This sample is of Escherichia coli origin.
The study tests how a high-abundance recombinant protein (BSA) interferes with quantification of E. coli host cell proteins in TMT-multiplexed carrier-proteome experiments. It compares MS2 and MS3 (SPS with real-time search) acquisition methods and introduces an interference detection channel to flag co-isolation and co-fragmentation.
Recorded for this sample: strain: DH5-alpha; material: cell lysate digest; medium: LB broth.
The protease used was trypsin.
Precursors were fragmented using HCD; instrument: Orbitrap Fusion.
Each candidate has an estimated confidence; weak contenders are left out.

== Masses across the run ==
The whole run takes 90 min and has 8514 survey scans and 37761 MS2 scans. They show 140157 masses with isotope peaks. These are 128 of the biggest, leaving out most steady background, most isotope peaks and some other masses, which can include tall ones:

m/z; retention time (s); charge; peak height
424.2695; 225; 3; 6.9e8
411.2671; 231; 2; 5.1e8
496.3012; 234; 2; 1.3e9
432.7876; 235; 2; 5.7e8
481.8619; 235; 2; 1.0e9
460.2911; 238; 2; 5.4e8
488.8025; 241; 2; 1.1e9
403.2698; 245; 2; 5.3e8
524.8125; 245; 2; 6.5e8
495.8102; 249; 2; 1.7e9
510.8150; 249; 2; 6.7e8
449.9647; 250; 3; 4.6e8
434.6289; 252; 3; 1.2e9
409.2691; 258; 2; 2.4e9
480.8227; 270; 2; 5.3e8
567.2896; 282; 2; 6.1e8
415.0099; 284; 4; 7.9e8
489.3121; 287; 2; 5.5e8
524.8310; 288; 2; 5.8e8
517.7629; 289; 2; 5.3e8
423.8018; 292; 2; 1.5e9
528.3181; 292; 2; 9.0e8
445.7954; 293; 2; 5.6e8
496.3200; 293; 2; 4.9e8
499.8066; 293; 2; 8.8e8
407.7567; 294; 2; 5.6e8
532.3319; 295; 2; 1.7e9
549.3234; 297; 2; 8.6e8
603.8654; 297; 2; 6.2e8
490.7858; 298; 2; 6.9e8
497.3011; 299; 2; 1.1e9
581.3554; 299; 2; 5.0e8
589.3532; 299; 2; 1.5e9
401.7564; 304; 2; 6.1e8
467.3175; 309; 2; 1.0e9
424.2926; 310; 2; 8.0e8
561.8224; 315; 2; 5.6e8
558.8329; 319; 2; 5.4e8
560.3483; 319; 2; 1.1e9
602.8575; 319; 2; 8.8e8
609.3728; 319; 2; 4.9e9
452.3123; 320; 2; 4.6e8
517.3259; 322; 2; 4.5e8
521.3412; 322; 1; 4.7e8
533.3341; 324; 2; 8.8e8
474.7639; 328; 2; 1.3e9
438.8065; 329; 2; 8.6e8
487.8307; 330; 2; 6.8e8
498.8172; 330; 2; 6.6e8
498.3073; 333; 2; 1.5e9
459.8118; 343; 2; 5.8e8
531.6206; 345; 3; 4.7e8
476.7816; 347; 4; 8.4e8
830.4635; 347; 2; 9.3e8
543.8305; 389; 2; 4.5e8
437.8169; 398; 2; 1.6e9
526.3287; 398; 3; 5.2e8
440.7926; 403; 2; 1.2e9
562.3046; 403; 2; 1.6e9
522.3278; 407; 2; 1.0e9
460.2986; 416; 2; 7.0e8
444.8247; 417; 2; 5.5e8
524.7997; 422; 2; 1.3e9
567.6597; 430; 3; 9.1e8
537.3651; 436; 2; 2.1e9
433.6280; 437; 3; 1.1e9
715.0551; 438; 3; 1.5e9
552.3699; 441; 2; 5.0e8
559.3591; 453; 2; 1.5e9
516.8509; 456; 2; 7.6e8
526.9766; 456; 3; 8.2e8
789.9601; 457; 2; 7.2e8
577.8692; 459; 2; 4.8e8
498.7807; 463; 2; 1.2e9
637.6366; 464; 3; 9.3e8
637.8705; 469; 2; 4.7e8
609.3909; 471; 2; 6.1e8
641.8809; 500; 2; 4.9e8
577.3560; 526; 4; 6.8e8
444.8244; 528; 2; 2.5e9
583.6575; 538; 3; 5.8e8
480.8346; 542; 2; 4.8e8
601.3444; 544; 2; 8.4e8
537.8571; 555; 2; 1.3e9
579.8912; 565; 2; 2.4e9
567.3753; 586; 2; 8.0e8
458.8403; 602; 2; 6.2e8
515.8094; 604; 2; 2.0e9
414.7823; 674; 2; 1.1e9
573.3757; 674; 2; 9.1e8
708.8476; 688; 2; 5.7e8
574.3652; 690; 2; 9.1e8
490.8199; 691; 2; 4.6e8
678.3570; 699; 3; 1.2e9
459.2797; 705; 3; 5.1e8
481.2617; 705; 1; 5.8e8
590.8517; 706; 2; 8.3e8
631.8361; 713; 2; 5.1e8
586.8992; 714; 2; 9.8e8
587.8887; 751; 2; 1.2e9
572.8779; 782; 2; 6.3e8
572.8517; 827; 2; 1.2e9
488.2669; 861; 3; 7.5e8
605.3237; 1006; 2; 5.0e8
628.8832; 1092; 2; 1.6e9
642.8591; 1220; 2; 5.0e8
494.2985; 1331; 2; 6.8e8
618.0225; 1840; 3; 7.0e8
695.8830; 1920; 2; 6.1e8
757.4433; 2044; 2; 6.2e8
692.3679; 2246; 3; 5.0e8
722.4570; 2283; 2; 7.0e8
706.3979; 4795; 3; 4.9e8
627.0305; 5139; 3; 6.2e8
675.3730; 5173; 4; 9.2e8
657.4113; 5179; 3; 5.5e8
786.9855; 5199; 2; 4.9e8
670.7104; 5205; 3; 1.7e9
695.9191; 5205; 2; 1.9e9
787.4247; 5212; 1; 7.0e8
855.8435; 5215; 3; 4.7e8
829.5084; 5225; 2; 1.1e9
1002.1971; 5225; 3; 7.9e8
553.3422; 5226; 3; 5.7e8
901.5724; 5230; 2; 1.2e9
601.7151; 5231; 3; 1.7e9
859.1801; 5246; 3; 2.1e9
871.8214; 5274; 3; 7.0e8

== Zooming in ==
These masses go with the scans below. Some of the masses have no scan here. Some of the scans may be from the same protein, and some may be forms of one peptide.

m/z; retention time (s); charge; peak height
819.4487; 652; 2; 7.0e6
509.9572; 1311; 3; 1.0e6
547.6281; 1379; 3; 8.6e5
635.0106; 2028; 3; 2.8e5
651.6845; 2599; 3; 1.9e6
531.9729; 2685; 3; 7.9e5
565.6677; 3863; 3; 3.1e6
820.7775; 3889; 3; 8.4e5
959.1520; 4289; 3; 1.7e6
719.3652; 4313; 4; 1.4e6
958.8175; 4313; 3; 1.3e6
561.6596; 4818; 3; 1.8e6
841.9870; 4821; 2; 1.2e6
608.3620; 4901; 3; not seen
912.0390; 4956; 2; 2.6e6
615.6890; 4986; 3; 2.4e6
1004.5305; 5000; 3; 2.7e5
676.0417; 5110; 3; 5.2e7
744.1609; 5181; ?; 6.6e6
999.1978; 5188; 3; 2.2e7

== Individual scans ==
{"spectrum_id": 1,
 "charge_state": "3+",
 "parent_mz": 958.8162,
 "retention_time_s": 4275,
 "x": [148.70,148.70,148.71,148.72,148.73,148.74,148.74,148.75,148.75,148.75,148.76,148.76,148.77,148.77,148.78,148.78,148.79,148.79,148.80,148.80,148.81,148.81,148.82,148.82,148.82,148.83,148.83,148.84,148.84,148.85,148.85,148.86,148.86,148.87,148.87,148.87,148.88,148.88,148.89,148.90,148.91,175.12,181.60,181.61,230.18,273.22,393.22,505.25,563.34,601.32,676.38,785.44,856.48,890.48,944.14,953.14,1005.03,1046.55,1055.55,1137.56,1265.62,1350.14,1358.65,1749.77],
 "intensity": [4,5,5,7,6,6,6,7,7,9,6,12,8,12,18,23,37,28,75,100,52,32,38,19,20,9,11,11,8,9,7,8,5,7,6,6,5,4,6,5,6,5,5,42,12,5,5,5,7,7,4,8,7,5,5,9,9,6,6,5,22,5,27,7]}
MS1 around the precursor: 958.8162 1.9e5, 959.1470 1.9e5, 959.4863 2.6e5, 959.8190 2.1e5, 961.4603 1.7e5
Leading candidate: (+229.16)-DGAQLAALRPEVAEQTETMEQAMR - 90%
From: UDP-N-acetylmuramoylalanine--D-glutamate ligase (murD, P14900)
Peak identities: y_1 = 175.12 | y_4 = 505.25 | b_9 2+ = 563.34 | b_4 = 601.32 | b_11 2+ = 676.38 | b_6 = 785.44 | b_7 = 856.48 | p-NH3 3+ = 953.14 | b_17 2+ = 1005.03 | b_18-H2O 2+ = 1046.55 | b_18 2+ = 1055.55 | y_20 2+ = 1137.56 | y_23 2+ = 1265.62 | y_15 = 1749.77

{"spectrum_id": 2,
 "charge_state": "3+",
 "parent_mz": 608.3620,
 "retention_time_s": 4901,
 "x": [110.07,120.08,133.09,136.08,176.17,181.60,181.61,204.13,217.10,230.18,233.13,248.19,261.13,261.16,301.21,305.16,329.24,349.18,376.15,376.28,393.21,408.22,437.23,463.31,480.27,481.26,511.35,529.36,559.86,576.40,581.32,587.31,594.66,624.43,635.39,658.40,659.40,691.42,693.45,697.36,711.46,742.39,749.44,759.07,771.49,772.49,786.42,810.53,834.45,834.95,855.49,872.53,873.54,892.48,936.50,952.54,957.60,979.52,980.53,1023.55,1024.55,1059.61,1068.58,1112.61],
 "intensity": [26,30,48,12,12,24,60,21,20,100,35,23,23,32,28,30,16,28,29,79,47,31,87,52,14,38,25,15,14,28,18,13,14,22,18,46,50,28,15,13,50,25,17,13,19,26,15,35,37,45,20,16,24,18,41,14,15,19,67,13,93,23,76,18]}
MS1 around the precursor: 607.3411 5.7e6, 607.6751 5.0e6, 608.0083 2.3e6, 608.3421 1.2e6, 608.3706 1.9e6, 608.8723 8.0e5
Leading candidate: (+229.16)-VTVELTPYDLSK(+229.16) - 99%
From: Translation initiation factor IF-1 (infA, P69224)
Peak identities: Y immonium = 136.08 | b_1 = 329.24 | y_1 = 376.28 | y_2 = 463.31 | b_3-H2O = 511.35 | b_3 = 529.36 | y_3 = 576.40 | b_4 = 658.40 | y_4 = 691.42 | b_5 = 771.49 | b_6 = 872.53

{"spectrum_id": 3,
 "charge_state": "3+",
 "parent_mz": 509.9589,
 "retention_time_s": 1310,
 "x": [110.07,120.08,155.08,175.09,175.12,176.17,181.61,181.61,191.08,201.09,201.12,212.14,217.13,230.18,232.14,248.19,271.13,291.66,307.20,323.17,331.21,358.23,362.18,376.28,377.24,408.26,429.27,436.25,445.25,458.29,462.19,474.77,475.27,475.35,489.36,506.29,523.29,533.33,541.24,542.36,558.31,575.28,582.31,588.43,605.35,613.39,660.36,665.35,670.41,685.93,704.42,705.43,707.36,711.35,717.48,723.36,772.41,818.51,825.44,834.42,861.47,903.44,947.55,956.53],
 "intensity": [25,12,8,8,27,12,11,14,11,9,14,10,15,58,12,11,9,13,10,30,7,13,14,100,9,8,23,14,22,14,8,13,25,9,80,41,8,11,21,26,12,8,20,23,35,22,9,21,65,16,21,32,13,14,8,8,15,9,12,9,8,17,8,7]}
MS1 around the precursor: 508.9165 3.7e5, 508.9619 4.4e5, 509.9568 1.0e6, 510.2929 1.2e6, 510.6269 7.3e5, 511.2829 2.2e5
Leading candidate: (+229.16)-FEVVLEHNGVR - 99%
From: UDP-N-acetylmuramoylalanine--D-glutamate ligase (murD, P14900)
Peak identities: H immonium = 110.07 | F immonium = 120.08 | y_1 = 175.12 | y_5 2+ = 291.66 | y_3 = 331.21 | y_4 = 445.25 | b_2 = 506.29 | y_5 = 582.31 | b_3 = 605.35 | b_4 = 704.42 | y_6 = 711.35

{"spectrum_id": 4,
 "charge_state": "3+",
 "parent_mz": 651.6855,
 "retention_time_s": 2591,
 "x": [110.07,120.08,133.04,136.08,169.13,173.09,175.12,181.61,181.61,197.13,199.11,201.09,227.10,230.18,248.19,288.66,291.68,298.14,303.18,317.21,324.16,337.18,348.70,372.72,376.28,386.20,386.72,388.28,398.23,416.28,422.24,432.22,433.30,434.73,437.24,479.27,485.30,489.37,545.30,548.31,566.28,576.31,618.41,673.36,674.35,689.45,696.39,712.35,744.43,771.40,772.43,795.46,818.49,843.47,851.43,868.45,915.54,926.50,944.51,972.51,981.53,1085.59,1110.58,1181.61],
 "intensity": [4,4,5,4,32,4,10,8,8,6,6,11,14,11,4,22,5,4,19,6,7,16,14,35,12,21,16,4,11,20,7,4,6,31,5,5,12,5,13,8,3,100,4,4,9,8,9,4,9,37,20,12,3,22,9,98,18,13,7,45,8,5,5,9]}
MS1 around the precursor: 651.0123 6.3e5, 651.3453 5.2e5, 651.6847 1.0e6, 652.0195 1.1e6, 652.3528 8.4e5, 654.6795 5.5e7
Leading candidate: (+229.16)-SVC(+57.02)PVAELPPEIEQR - 99%
From: N-acetylglucosamine-6-phosphate deacetylase (nagA, P0AF19)
Peak identities: C(cam) immonium = 133.04 | internal PV-CO = 169.13 | internal AE-CO = 173.09 | y_1 = 175.12 | internal PV = 197.13 | internal PE-CO = 199.11 | internal AE = 201.09 | internal PE = 227.10 | y_2 = 303.18 | internal PPE = 324.16 | y_6 2+ = 386.20 | y_3 = 432.22 | y_7 2+ = 434.73 | internal ELPP = 437.24 | y_4 = 545.30 | a_3 = 548.31 | internal PPEIE = 566.28 | b_3 = 576.31 | b_4 = 673.36 | y_5 = 674.35 | y_6 = 771.40 | b_5 = 772.43 | b_6 = 843.47 | y_7-NH3 = 851.43 | y_7 = 868.45 | a_7 = 944.51 | b_7 = 972.51 | y_8 = 981.53 | b_8 = 1085.59 | y_9 = 1110.58 | y_10 = 1181.61

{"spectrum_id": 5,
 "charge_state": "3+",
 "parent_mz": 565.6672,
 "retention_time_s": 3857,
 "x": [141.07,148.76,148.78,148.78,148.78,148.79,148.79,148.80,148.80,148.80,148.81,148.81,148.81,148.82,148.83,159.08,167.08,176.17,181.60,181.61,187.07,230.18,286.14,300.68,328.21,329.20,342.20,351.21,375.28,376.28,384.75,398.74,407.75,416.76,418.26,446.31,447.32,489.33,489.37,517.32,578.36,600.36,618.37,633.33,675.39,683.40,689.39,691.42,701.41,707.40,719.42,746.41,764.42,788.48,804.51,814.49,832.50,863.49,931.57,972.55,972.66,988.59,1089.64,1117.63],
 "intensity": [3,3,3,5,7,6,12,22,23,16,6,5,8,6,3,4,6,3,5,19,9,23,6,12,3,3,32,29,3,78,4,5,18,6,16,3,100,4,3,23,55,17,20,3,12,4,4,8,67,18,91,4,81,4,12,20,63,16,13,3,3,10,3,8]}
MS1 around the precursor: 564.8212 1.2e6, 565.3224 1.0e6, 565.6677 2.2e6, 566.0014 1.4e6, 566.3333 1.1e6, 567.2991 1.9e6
Leading candidate: (+229.16)-STVTTLVGEMAK(+229.16) - 99%
From: UDP-N-acetylmuramoylalanine--D-glutamate ligase (murD, P14900)
Peak identities: internal GE-CO = 159.08 | internal GE = 187.07 | y_1 = 376.28 | b_2 = 418.26 | y_2 = 447.32 | a_3 = 489.33 | b_3 = 517.32 | y_3 = 578.36 | b_4-H2O = 600.36 | b_4 = 618.37 | y_4-H2O = 689.39 | a_5 = 691.42 | b_5-H2O = 701.41 | y_4 = 707.40 | b_5 = 719.42 | y_5-H2O = 746.41 | y_5 = 764.42 | a_6 = 804.51 | b_6-H2O = 814.49 | b_6 = 832.50 | y_6 = 863.49 | b_7 = 931.57 | b_8 = 988.59 | a_9 = 1089.64 | b_9 = 1117.63

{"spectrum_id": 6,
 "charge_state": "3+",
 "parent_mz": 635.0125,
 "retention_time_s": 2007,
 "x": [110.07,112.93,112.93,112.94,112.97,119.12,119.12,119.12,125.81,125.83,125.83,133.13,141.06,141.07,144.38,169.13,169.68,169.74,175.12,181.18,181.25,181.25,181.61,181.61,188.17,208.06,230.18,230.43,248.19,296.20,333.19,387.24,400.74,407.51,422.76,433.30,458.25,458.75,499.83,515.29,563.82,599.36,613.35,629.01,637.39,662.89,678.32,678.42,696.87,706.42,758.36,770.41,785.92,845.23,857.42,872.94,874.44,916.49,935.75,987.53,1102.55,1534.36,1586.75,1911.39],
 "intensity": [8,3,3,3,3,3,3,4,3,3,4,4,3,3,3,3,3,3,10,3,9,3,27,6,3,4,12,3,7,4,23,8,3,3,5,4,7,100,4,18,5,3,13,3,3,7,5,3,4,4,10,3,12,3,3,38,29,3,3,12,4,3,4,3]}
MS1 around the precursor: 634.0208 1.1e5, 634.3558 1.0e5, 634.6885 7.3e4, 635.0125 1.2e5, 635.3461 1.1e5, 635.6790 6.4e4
Leading candidate: not identified

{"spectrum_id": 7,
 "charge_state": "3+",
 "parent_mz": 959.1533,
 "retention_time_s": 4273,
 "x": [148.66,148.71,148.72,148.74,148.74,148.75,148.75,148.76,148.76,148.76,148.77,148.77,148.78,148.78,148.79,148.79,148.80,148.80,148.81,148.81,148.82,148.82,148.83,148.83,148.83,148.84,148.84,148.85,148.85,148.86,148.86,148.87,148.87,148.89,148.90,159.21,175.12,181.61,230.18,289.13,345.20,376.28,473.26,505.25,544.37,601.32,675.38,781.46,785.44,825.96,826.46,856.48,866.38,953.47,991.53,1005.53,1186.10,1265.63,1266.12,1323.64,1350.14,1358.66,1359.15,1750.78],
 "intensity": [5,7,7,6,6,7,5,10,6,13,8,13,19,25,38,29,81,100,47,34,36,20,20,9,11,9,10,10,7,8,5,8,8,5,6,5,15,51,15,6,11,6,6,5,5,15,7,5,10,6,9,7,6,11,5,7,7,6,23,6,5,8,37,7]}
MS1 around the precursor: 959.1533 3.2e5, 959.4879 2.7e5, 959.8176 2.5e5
Relative to scan 1, the neutral mass is about 1.01 Da heavier. Shared peaks include scan 1's b_4, b_6, b_7, y_1 and y_4. Moved by the same mass, divided by the ion's charge: scan 1's b_17 2+ to 1005.53, y_15 to 1750.78, y_23 2+ to 1266.12.
Leading candidate: (+229.16)-DGAQLAALRPEVAEQ(+0.98)TETMEQAMR - 65% / anything else - 35%
From: UDP-N-acetylmuramoylalanine--D-glutamate ligase (murD, P14900), if the peptide is right
Peak identities: y_1 = 175.12 | y_2-NH3 = 289.13 | b_1 = 345.20 | b_3 = 473.26 | y_4 = 505.25 | b_4 = 601.32 | b_6 = 785.44 | b_14 2+ = 825.96 | b_14 2+ iso1 = 826.46 | b_7 = 856.48 | y_7 = 866.38 | p-NH3 3+ = 953.47 | b_17 2+ = 1005.53 | b_20 2+ = 1186.10 | y_23 2+ = 1266.12 | y_15 = 1750.78

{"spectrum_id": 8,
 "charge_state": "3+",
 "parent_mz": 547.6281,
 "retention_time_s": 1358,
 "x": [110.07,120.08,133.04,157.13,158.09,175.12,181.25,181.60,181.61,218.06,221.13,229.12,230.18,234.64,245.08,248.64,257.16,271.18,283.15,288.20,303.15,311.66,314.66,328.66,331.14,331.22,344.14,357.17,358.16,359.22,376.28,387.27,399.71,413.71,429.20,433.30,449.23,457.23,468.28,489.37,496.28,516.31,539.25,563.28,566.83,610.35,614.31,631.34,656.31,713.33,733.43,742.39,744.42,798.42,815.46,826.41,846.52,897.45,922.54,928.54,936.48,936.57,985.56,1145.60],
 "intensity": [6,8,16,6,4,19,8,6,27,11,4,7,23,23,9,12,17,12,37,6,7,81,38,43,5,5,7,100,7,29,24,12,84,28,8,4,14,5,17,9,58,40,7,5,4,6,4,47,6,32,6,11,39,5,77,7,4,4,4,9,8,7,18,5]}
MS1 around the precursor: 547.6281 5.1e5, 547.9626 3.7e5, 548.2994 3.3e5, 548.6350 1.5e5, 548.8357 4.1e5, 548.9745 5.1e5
Leading candidate: (+229.16)-EHC(+57.02)GIALDEVLR - 99%
From: N-acetylglucosamine-6-phosphate deacetylase (nagA, P0AF19)
Peak identities: H immonium = 110.07 | C(cam) immonium = 133.04 | y_1-NH3 = 158.09 | y_1 = 175.12 | internal C(+57.02)G = 218.06 | internal LD = 229.12 | internal DE = 245.08 | b_2 2+ = 248.64 | y_2-NH3 = 271.18 | y_2 = 288.20 | b_3 2+ = 328.66 | internal C(+57.02)GI = 331.14 | a_1 = 331.22 | internal DEV = 344.14 | b_4 2+ = 357.17 | internal LDE = 358.16 | b_1 = 359.22 | y_3 = 387.27 | b_5 2+ = 413.71 | internal ALDE = 429.20 | b_6 2+ = 449.23 | internal LDEV = 457.23 | a_2 = 468.28 | b_2 = 496.28 | y_4 = 516.31 | b_8 2+ = 563.28 | y_5-NH3 = 614.31 | y_5 = 631.34 | b_3 = 656.31 | b_4 = 713.33 | y_6 = 744.42 | a_5 = 798.42 | y_7 = 815.46 | b_5 = 826.41 | b_6 = 897.45 | y_8 = 928.54 | y_9 = 985.56 | y_10 = 1145.60

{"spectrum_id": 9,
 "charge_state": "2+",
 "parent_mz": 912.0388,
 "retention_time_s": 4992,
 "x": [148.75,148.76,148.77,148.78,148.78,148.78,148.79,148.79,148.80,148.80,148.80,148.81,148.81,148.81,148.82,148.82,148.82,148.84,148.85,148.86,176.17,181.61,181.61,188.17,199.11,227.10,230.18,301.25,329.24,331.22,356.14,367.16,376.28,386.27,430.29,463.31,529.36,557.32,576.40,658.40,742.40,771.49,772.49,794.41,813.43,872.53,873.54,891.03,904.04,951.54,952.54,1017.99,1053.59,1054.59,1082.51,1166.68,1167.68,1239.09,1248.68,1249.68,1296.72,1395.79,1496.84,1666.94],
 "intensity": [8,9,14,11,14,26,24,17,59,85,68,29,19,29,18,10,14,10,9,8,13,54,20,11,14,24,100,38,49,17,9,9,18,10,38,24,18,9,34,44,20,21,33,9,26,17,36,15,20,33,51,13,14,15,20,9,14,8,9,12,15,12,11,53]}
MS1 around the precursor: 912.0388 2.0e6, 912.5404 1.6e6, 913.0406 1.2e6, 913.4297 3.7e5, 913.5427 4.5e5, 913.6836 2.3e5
The same neutral mass as scan 2, at another charge, but 2 min later. Shared peaks include scan 2's b_1, b_3, b_4, b_5, b_6, y_1, y_2 and y_3.
Leading candidate: (+229.16)-VTVELTPYDLSK(+229.16) - 99%
From: Translation initiation factor IF-1 (infA, P69224)
Peak identities: a_1 = 301.25 | b_1 = 329.24 | y_1 = 376.28 | b_2 = 430.29 | y_2 = 463.31 | b_3 = 529.36 | y_3 = 576.40 | b_4 = 658.40 | b_5 = 771.49 | b_6 = 872.53 | y_6 = 951.54

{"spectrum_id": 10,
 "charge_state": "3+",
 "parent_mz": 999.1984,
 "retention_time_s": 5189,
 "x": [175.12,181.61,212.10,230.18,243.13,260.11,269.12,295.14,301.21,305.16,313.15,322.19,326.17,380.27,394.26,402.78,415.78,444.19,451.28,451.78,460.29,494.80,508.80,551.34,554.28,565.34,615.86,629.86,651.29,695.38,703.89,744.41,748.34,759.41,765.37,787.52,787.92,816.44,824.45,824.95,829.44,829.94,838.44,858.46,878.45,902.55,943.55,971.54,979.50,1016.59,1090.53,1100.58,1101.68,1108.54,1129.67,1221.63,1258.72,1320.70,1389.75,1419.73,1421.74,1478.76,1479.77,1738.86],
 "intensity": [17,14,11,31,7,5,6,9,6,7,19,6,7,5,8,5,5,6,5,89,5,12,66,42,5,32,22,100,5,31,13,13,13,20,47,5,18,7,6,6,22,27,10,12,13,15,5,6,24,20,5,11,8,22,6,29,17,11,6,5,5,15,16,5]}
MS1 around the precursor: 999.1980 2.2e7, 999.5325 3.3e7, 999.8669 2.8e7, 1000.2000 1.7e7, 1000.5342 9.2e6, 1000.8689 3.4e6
Leading candidate: (+229.16)-AK(+229.16)EDNIEMQGTVLETLPNTMFR - 99%
From: Translation initiation factor IF-1 (infA, P69224)
Peak identities: y_1 = 175.12 | internal PN = 212.10 | internal IE = 243.13 | internal MQ = 260.11 | y_4-NH3 2+ = 269.12 | internal PNT-H2O = 295.14 | b_1 = 301.21 | y_2-NH3 = 305.16 | internal PNT = 313.15 | y_2 = 322.19 | b_3 2+ = 394.26 | b_4 2+ = 451.78 | b_5 2+ = 508.80 | y_4 = 554.28 | b_6 2+ = 565.34 | b_7 2+ = 629.86 | y_5-NH3 = 651.29 | b_8 2+ = 695.38 | y_6-NH3 = 748.34 | b_9 2+ = 759.41 | y_6 = 765.37 | b_3 = 787.52 | b_10 2+ = 787.92 | b_11-H2O 2+ = 829.44 | b_11-NH3 2+ = 829.94 | b_11 2+ = 838.44 | y_7 = 878.45 | b_4 = 902.55 | y_8 = 979.50 | b_5 = 1016.59 | y_9-H2O = 1090.53 | a_6 = 1101.68 | y_9 = 1108.54 | b_6 = 1129.67 | y_10 = 1221.63 | b_7 = 1258.72 | y_11 = 1320.70 | b_8 = 1389.75 | y_12 = 1421.74 | y_13 = 1478.76 | y_13 iso1 = 1479.77

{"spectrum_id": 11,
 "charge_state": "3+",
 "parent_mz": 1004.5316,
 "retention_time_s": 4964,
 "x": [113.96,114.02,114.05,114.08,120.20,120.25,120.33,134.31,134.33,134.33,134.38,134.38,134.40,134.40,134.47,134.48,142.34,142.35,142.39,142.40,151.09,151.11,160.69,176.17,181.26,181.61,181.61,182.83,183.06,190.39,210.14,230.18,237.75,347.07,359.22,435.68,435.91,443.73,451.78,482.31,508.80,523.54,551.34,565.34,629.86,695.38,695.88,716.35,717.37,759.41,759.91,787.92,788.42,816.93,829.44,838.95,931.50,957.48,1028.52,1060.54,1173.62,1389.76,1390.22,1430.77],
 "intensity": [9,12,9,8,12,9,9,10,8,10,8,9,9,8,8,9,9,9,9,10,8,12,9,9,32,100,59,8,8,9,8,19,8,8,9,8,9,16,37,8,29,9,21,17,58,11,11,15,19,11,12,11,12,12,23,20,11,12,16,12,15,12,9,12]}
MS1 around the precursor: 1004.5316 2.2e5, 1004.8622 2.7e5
Relative to scan 10, this peptide measures about 16.00 Da heavier. Recurring here: scan 10's b_4 2+, b_5 2+, b_6 2+, b_7 2+, b_8, b_8 2+, b_9 2+ and b_10 2+.
Leading candidate: (+229.16)-AK(+229.16)EDNIEMQGTVLETLPNTM(+15.99)FR - 90%
From: Translation initiation factor IF-1 (infA, P69224)
Peak identities: b_4 2+ = 451.78 | b_5 2+ = 508.80 | b_6 2+ = 565.34 | b_7 2+ = 629.86 | b_8 2+ = 695.38 | b_8 2+ iso1 = 695.88 | b_9 2+ = 759.41 | b_9 2+ iso1 = 759.91 | b_10 2+ = 787.92 | b_10 2+ iso1 = 788.42 | b_11-H2O 2+ = 829.44 | b_8 = 1389.76

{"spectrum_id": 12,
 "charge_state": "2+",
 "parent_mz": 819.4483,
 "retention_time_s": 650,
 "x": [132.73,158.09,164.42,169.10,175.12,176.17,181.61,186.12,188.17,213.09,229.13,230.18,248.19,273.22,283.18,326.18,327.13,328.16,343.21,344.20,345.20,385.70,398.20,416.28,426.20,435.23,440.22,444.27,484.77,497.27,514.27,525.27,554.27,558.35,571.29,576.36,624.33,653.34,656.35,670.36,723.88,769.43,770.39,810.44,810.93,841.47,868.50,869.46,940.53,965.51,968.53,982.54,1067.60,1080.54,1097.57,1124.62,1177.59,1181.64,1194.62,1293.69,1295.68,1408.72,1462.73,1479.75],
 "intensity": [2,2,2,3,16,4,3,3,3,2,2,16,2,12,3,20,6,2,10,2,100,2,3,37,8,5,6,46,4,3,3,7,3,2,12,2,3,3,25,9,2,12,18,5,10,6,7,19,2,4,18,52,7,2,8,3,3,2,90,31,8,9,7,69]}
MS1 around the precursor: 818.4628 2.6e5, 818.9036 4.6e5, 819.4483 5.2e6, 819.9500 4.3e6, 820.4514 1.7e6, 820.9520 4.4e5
Leading candidate: (+229.16)-DVPDNVVVGGNPAR - 99%
From: Maltose O-acetyltransferase (maa, P77791)
Peak identities: y_1-NH3 = 158.09 | internal PA = 169.10 | y_1 = 175.12 | internal PD = 213.09 | y_2-NH3 = 229.13 | y_3-NH3 = 326.18 | internal PDN = 327.13 | internal VGGN = 328.16 | y_3 = 343.21 | internal VPDN = 426.20 | y_4-NH3 = 440.22 | y_5 = 514.27 | internal PDNVV = 525.27 | y_6-NH3 = 554.27 | y_6 = 571.29 | internal PDNVVV = 624.33 | y_7-NH3 = 653.34 | b_4 = 656.35 | y_7 = 670.36 | y_8 = 769.43 | b_5 = 770.39 | p-H2O 2+ = 810.44 | p-NH3 2+ = 810.93 | y_9 = 868.50 | b_6 = 869.46 | a_7 = 940.53 | y_10-NH3 = 965.51 | b_7 = 968.53 | y_10 = 982.54 | b_8 = 1067.60 | y_11-NH3 = 1080.54 | y_11 = 1097.57 | b_9 = 1124.62 | y_12-NH3 = 1177.59 | b_10 = 1181.64 | y_12 = 1194.62 | y_13 = 1293.69 | b_11 = 1295.68

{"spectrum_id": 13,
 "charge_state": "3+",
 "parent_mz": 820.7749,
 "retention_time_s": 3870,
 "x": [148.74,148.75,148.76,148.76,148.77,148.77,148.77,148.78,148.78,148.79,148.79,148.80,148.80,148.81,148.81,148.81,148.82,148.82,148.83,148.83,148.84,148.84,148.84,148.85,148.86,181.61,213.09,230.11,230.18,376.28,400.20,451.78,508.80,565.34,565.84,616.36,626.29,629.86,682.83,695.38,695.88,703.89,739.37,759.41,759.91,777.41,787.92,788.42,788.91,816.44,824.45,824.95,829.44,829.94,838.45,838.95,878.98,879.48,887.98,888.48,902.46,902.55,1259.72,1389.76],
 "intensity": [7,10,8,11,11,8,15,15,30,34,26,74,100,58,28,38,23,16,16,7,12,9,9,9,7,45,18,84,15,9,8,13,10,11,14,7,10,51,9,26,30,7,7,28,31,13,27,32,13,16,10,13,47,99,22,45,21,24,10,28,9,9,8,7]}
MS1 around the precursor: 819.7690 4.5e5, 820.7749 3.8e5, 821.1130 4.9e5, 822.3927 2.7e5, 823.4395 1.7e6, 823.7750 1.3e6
Against scan 10, the neutral mass is about 535.27 Da lighter. Shared peaks include scan 10's b_5 2+, b_6 2+, b_7 2+, b_8, b_8 2+, b_9 2+, b_10 2+ and b_11 2+.
Leading candidate: (+229.16)-AK(+229.16)EDNIEMQGTVLETLPN - 99%
From: Translation initiation factor IF-1 (infA, P69224)
Peak identities: y_2-NH3 = 213.09 | y_2 = 230.11 | b_4 2+ = 451.78 | b_5 2+ = 508.80 | b_6 2+ = 565.34 | b_6 2+ iso1 = 565.84 | b_7 2+ = 629.86 | b_8 2+ = 695.38 | b_8 2+ iso1 = 695.88 | b_9 2+ = 759.41 | b_9 2+ iso1 = 759.91 | b_10 2+ = 787.92 | b_10 2+ iso1 = 788.42 | b_11-H2O 2+ = 829.44 | b_11-NH3 2+ = 829.94 | b_11 2+ = 838.45 | b_12-H2O 2+ = 878.98 | b_12-NH3 2+ = 879.48 | b_12 2+ = 887.98 | b_4 = 902.55 | b_8 = 1389.76

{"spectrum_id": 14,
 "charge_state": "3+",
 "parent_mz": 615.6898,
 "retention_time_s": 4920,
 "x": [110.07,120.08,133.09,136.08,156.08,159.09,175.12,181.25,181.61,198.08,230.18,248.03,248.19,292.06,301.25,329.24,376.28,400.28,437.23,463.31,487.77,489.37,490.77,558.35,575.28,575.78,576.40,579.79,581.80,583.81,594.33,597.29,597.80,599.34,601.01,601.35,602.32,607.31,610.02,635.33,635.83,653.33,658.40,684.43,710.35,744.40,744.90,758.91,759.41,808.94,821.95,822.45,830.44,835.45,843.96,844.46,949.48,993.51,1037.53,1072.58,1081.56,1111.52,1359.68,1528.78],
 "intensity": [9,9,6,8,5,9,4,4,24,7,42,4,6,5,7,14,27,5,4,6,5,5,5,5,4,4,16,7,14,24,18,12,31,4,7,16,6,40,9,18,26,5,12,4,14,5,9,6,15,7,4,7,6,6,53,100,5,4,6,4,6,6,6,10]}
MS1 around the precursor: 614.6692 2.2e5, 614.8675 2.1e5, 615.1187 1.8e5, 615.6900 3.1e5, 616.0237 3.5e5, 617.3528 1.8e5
Leading candidate: (+229.16)-VTVELTPYDLSK(+229.16) with a sodium ion in place of a proton (+21.982 Da); the site is not settled - 40% / anything else - 60%
From: Translation initiation factor IF-1 (infA, P69224), if the peptide is right
Peak identities: Y immonium = 136.08 | a_1 = 301.25 | b_1 = 329.24 | y_1 = 376.28 | y_2 = 463.31 | y_3 = 576.40 | y_8 2+ = 594.33 | p-NH3 3+ = 610.02 | b_4 = 658.40 | y_11 2+ = 758.91

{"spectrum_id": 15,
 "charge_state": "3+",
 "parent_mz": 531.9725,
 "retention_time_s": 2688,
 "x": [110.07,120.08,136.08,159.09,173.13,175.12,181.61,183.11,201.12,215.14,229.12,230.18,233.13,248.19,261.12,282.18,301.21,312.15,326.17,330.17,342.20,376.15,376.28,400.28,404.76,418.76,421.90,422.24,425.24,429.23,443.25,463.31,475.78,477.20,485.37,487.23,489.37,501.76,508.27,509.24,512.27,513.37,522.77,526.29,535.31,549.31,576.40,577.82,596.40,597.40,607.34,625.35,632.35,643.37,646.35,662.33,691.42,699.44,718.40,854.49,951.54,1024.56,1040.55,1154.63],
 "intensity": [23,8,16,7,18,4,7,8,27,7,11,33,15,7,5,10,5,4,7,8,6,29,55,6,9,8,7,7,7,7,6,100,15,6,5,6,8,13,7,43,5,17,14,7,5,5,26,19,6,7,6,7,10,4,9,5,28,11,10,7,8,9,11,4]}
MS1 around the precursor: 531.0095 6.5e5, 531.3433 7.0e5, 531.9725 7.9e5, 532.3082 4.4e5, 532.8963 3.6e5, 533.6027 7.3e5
Relative to scan 9, the neutral mass is about 229.17 Da lighter. Recurring here: that scan's y_1, y_2, y_3 and y_6. Moved by the same mass: scan 9's b_2 to 201.12, b_4 to 429.23, b_6 to 643.37.
Leading candidate: VTVELTPYDLSK(+229.16) - 99%
From: Translation initiation factor IF-1 (infA, P69224)
Peak identities: Y immonium = 136.08 | a_2 = 173.13 | b_2-H2O = 183.11 | b_2 = 201.12 | internal LT = 215.14 | internal VE = 229.12 | internal PY-CO = 233.13 | internal PY = 261.12 | b_3-H2O = 282.18 | internal TVE-H2O = 312.15 | internal TVE = 330.17 | internal VEL = 342.20 | internal PYD = 376.15 | y_1 = 376.28 | b_4 = 429.23 | internal TVEL = 443.25 | y_2 = 463.31 | internal TPYD = 477.20 | p-NH3 3+ = 526.29 | y_3 = 576.40 | b_6-H2O = 625.35 | b_6 = 643.37 | y_4 = 691.42 | y_5 = 854.49 | y_6 = 951.54

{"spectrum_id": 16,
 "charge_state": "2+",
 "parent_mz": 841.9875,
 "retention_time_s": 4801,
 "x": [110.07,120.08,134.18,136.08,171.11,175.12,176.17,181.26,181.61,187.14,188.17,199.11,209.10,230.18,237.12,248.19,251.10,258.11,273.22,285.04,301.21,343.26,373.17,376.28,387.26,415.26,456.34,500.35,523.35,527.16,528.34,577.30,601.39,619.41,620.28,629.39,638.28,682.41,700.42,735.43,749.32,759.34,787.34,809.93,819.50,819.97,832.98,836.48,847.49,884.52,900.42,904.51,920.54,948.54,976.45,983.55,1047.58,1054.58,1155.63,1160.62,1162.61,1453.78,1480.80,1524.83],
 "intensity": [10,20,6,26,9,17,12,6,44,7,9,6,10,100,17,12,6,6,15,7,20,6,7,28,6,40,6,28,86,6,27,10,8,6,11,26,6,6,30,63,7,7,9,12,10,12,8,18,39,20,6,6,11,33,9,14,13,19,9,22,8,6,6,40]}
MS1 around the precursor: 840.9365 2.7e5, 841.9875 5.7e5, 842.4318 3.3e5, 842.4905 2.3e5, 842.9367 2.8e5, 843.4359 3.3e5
Leading candidate: (+229.16)-ANLTAFTPDFK(+229.16) - 99%
From: N-acetylglucosamine-6-phosphate deacetylase (nagA, P0AF19)
Peak identities: F immonium = 120.08 | internal TP-CO = 171.11 | internal TP = 199.11 | a_1 = 273.22 | b_1 = 301.21 | y_1 = 376.28 | a_2 = 387.26 | b_2 = 415.26 | a_3 = 500.35 | y_2 = 523.35 | b_3 = 528.34 | a_4 = 601.39 | b_4 = 629.39 | b_5-H2O = 682.41 | b_5 = 700.42 | y_4 = 735.43 | a_6 = 819.50 | p-H2O 2+ = 832.98 | y_5 = 836.48 | b_6 = 847.49 | a_7 = 920.54 | b_7 = 948.54 | y_6 = 983.55 | y_7 = 1054.58 | y_8 = 1155.63 | b_9 = 1160.62

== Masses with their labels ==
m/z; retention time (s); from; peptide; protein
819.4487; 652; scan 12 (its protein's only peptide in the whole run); (+229.16)-DVPDNVVVGGNPAR; maa (rests on one peptide)
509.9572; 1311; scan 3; (+229.16)-FEVVLEHNGVR; murD
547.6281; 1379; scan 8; (+229.16)-EHC(+57.02)GIALDEVLR; nagA
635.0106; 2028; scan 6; no label; -
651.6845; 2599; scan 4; (+229.16)-SVC(+57.02)PVAELPPEIEQR; nagA
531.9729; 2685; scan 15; VTVELTPYDLSK(+229.16); infA
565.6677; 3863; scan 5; (+229.16)-STVTTLVGEMAK(+229.16); murD
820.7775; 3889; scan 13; (+229.16)-AK(+229.16)EDNIEMQGTVLETLPN; infA
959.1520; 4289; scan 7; (+229.16)-DGAQLAALRPEVAEQ(+0.98)TETMEQAMR (uncertain); murD, if the peptide is right
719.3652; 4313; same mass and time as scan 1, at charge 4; (+229.16)-DGAQLAALRPEVAEQTETMEQAMR; murD
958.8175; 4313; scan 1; (+229.16)-DGAQLAALRPEVAEQTETMEQAMR; murD
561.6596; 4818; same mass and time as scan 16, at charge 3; (+229.16)-ANLTAFTPDFK(+229.16); nagA
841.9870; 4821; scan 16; (+229.16)-ANLTAFTPDFK(+229.16); nagA
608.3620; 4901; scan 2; (+229.16)-VTVELTPYDLSK(+229.16); infA
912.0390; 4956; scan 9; (+229.16)-VTVELTPYDLSK(+229.16); infA
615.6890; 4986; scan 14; (+229.16)-VTVELTPYDLSK(+229.16) + a sodium ion in place of a proton (+21.982 Da) (site open) (only a guess); infA, if the peptide is right
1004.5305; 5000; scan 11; (+229.16)-AK(+229.16)EDNIEMQGTVLETLPNTM(+15.99)FR; infA
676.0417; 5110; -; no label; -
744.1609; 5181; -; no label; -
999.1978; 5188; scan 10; (+229.16)-AK(+229.16)EDNIEMQGTVLETLPNTMFR; infA

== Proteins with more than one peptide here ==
- Scans 1, 3 and 5: 3 peptides of UDP-N-acetylmuramoylalanine--D-glutamate ligase (murD, P14900). These scans cover residues 117-128, 304-314 and 373-396 of its 438 residues. Scan 7 may belong here too.
- Scans 2, 9, 10, 11, 13 and 15: 3 peptides of Translation initiation factor IF-1 (infA, P69224). These scans cover residues 2-23 and 53-64 of its 72 residues. Scan 14 may belong here too.
- Scans 4, 8 and 16: 3 peptides of N-acetylglucosamine-6-phosphate deacetylase (nagA, P0AF19). These scans cover residues 30-44, 322-333 and 358-368 of its 382 residues.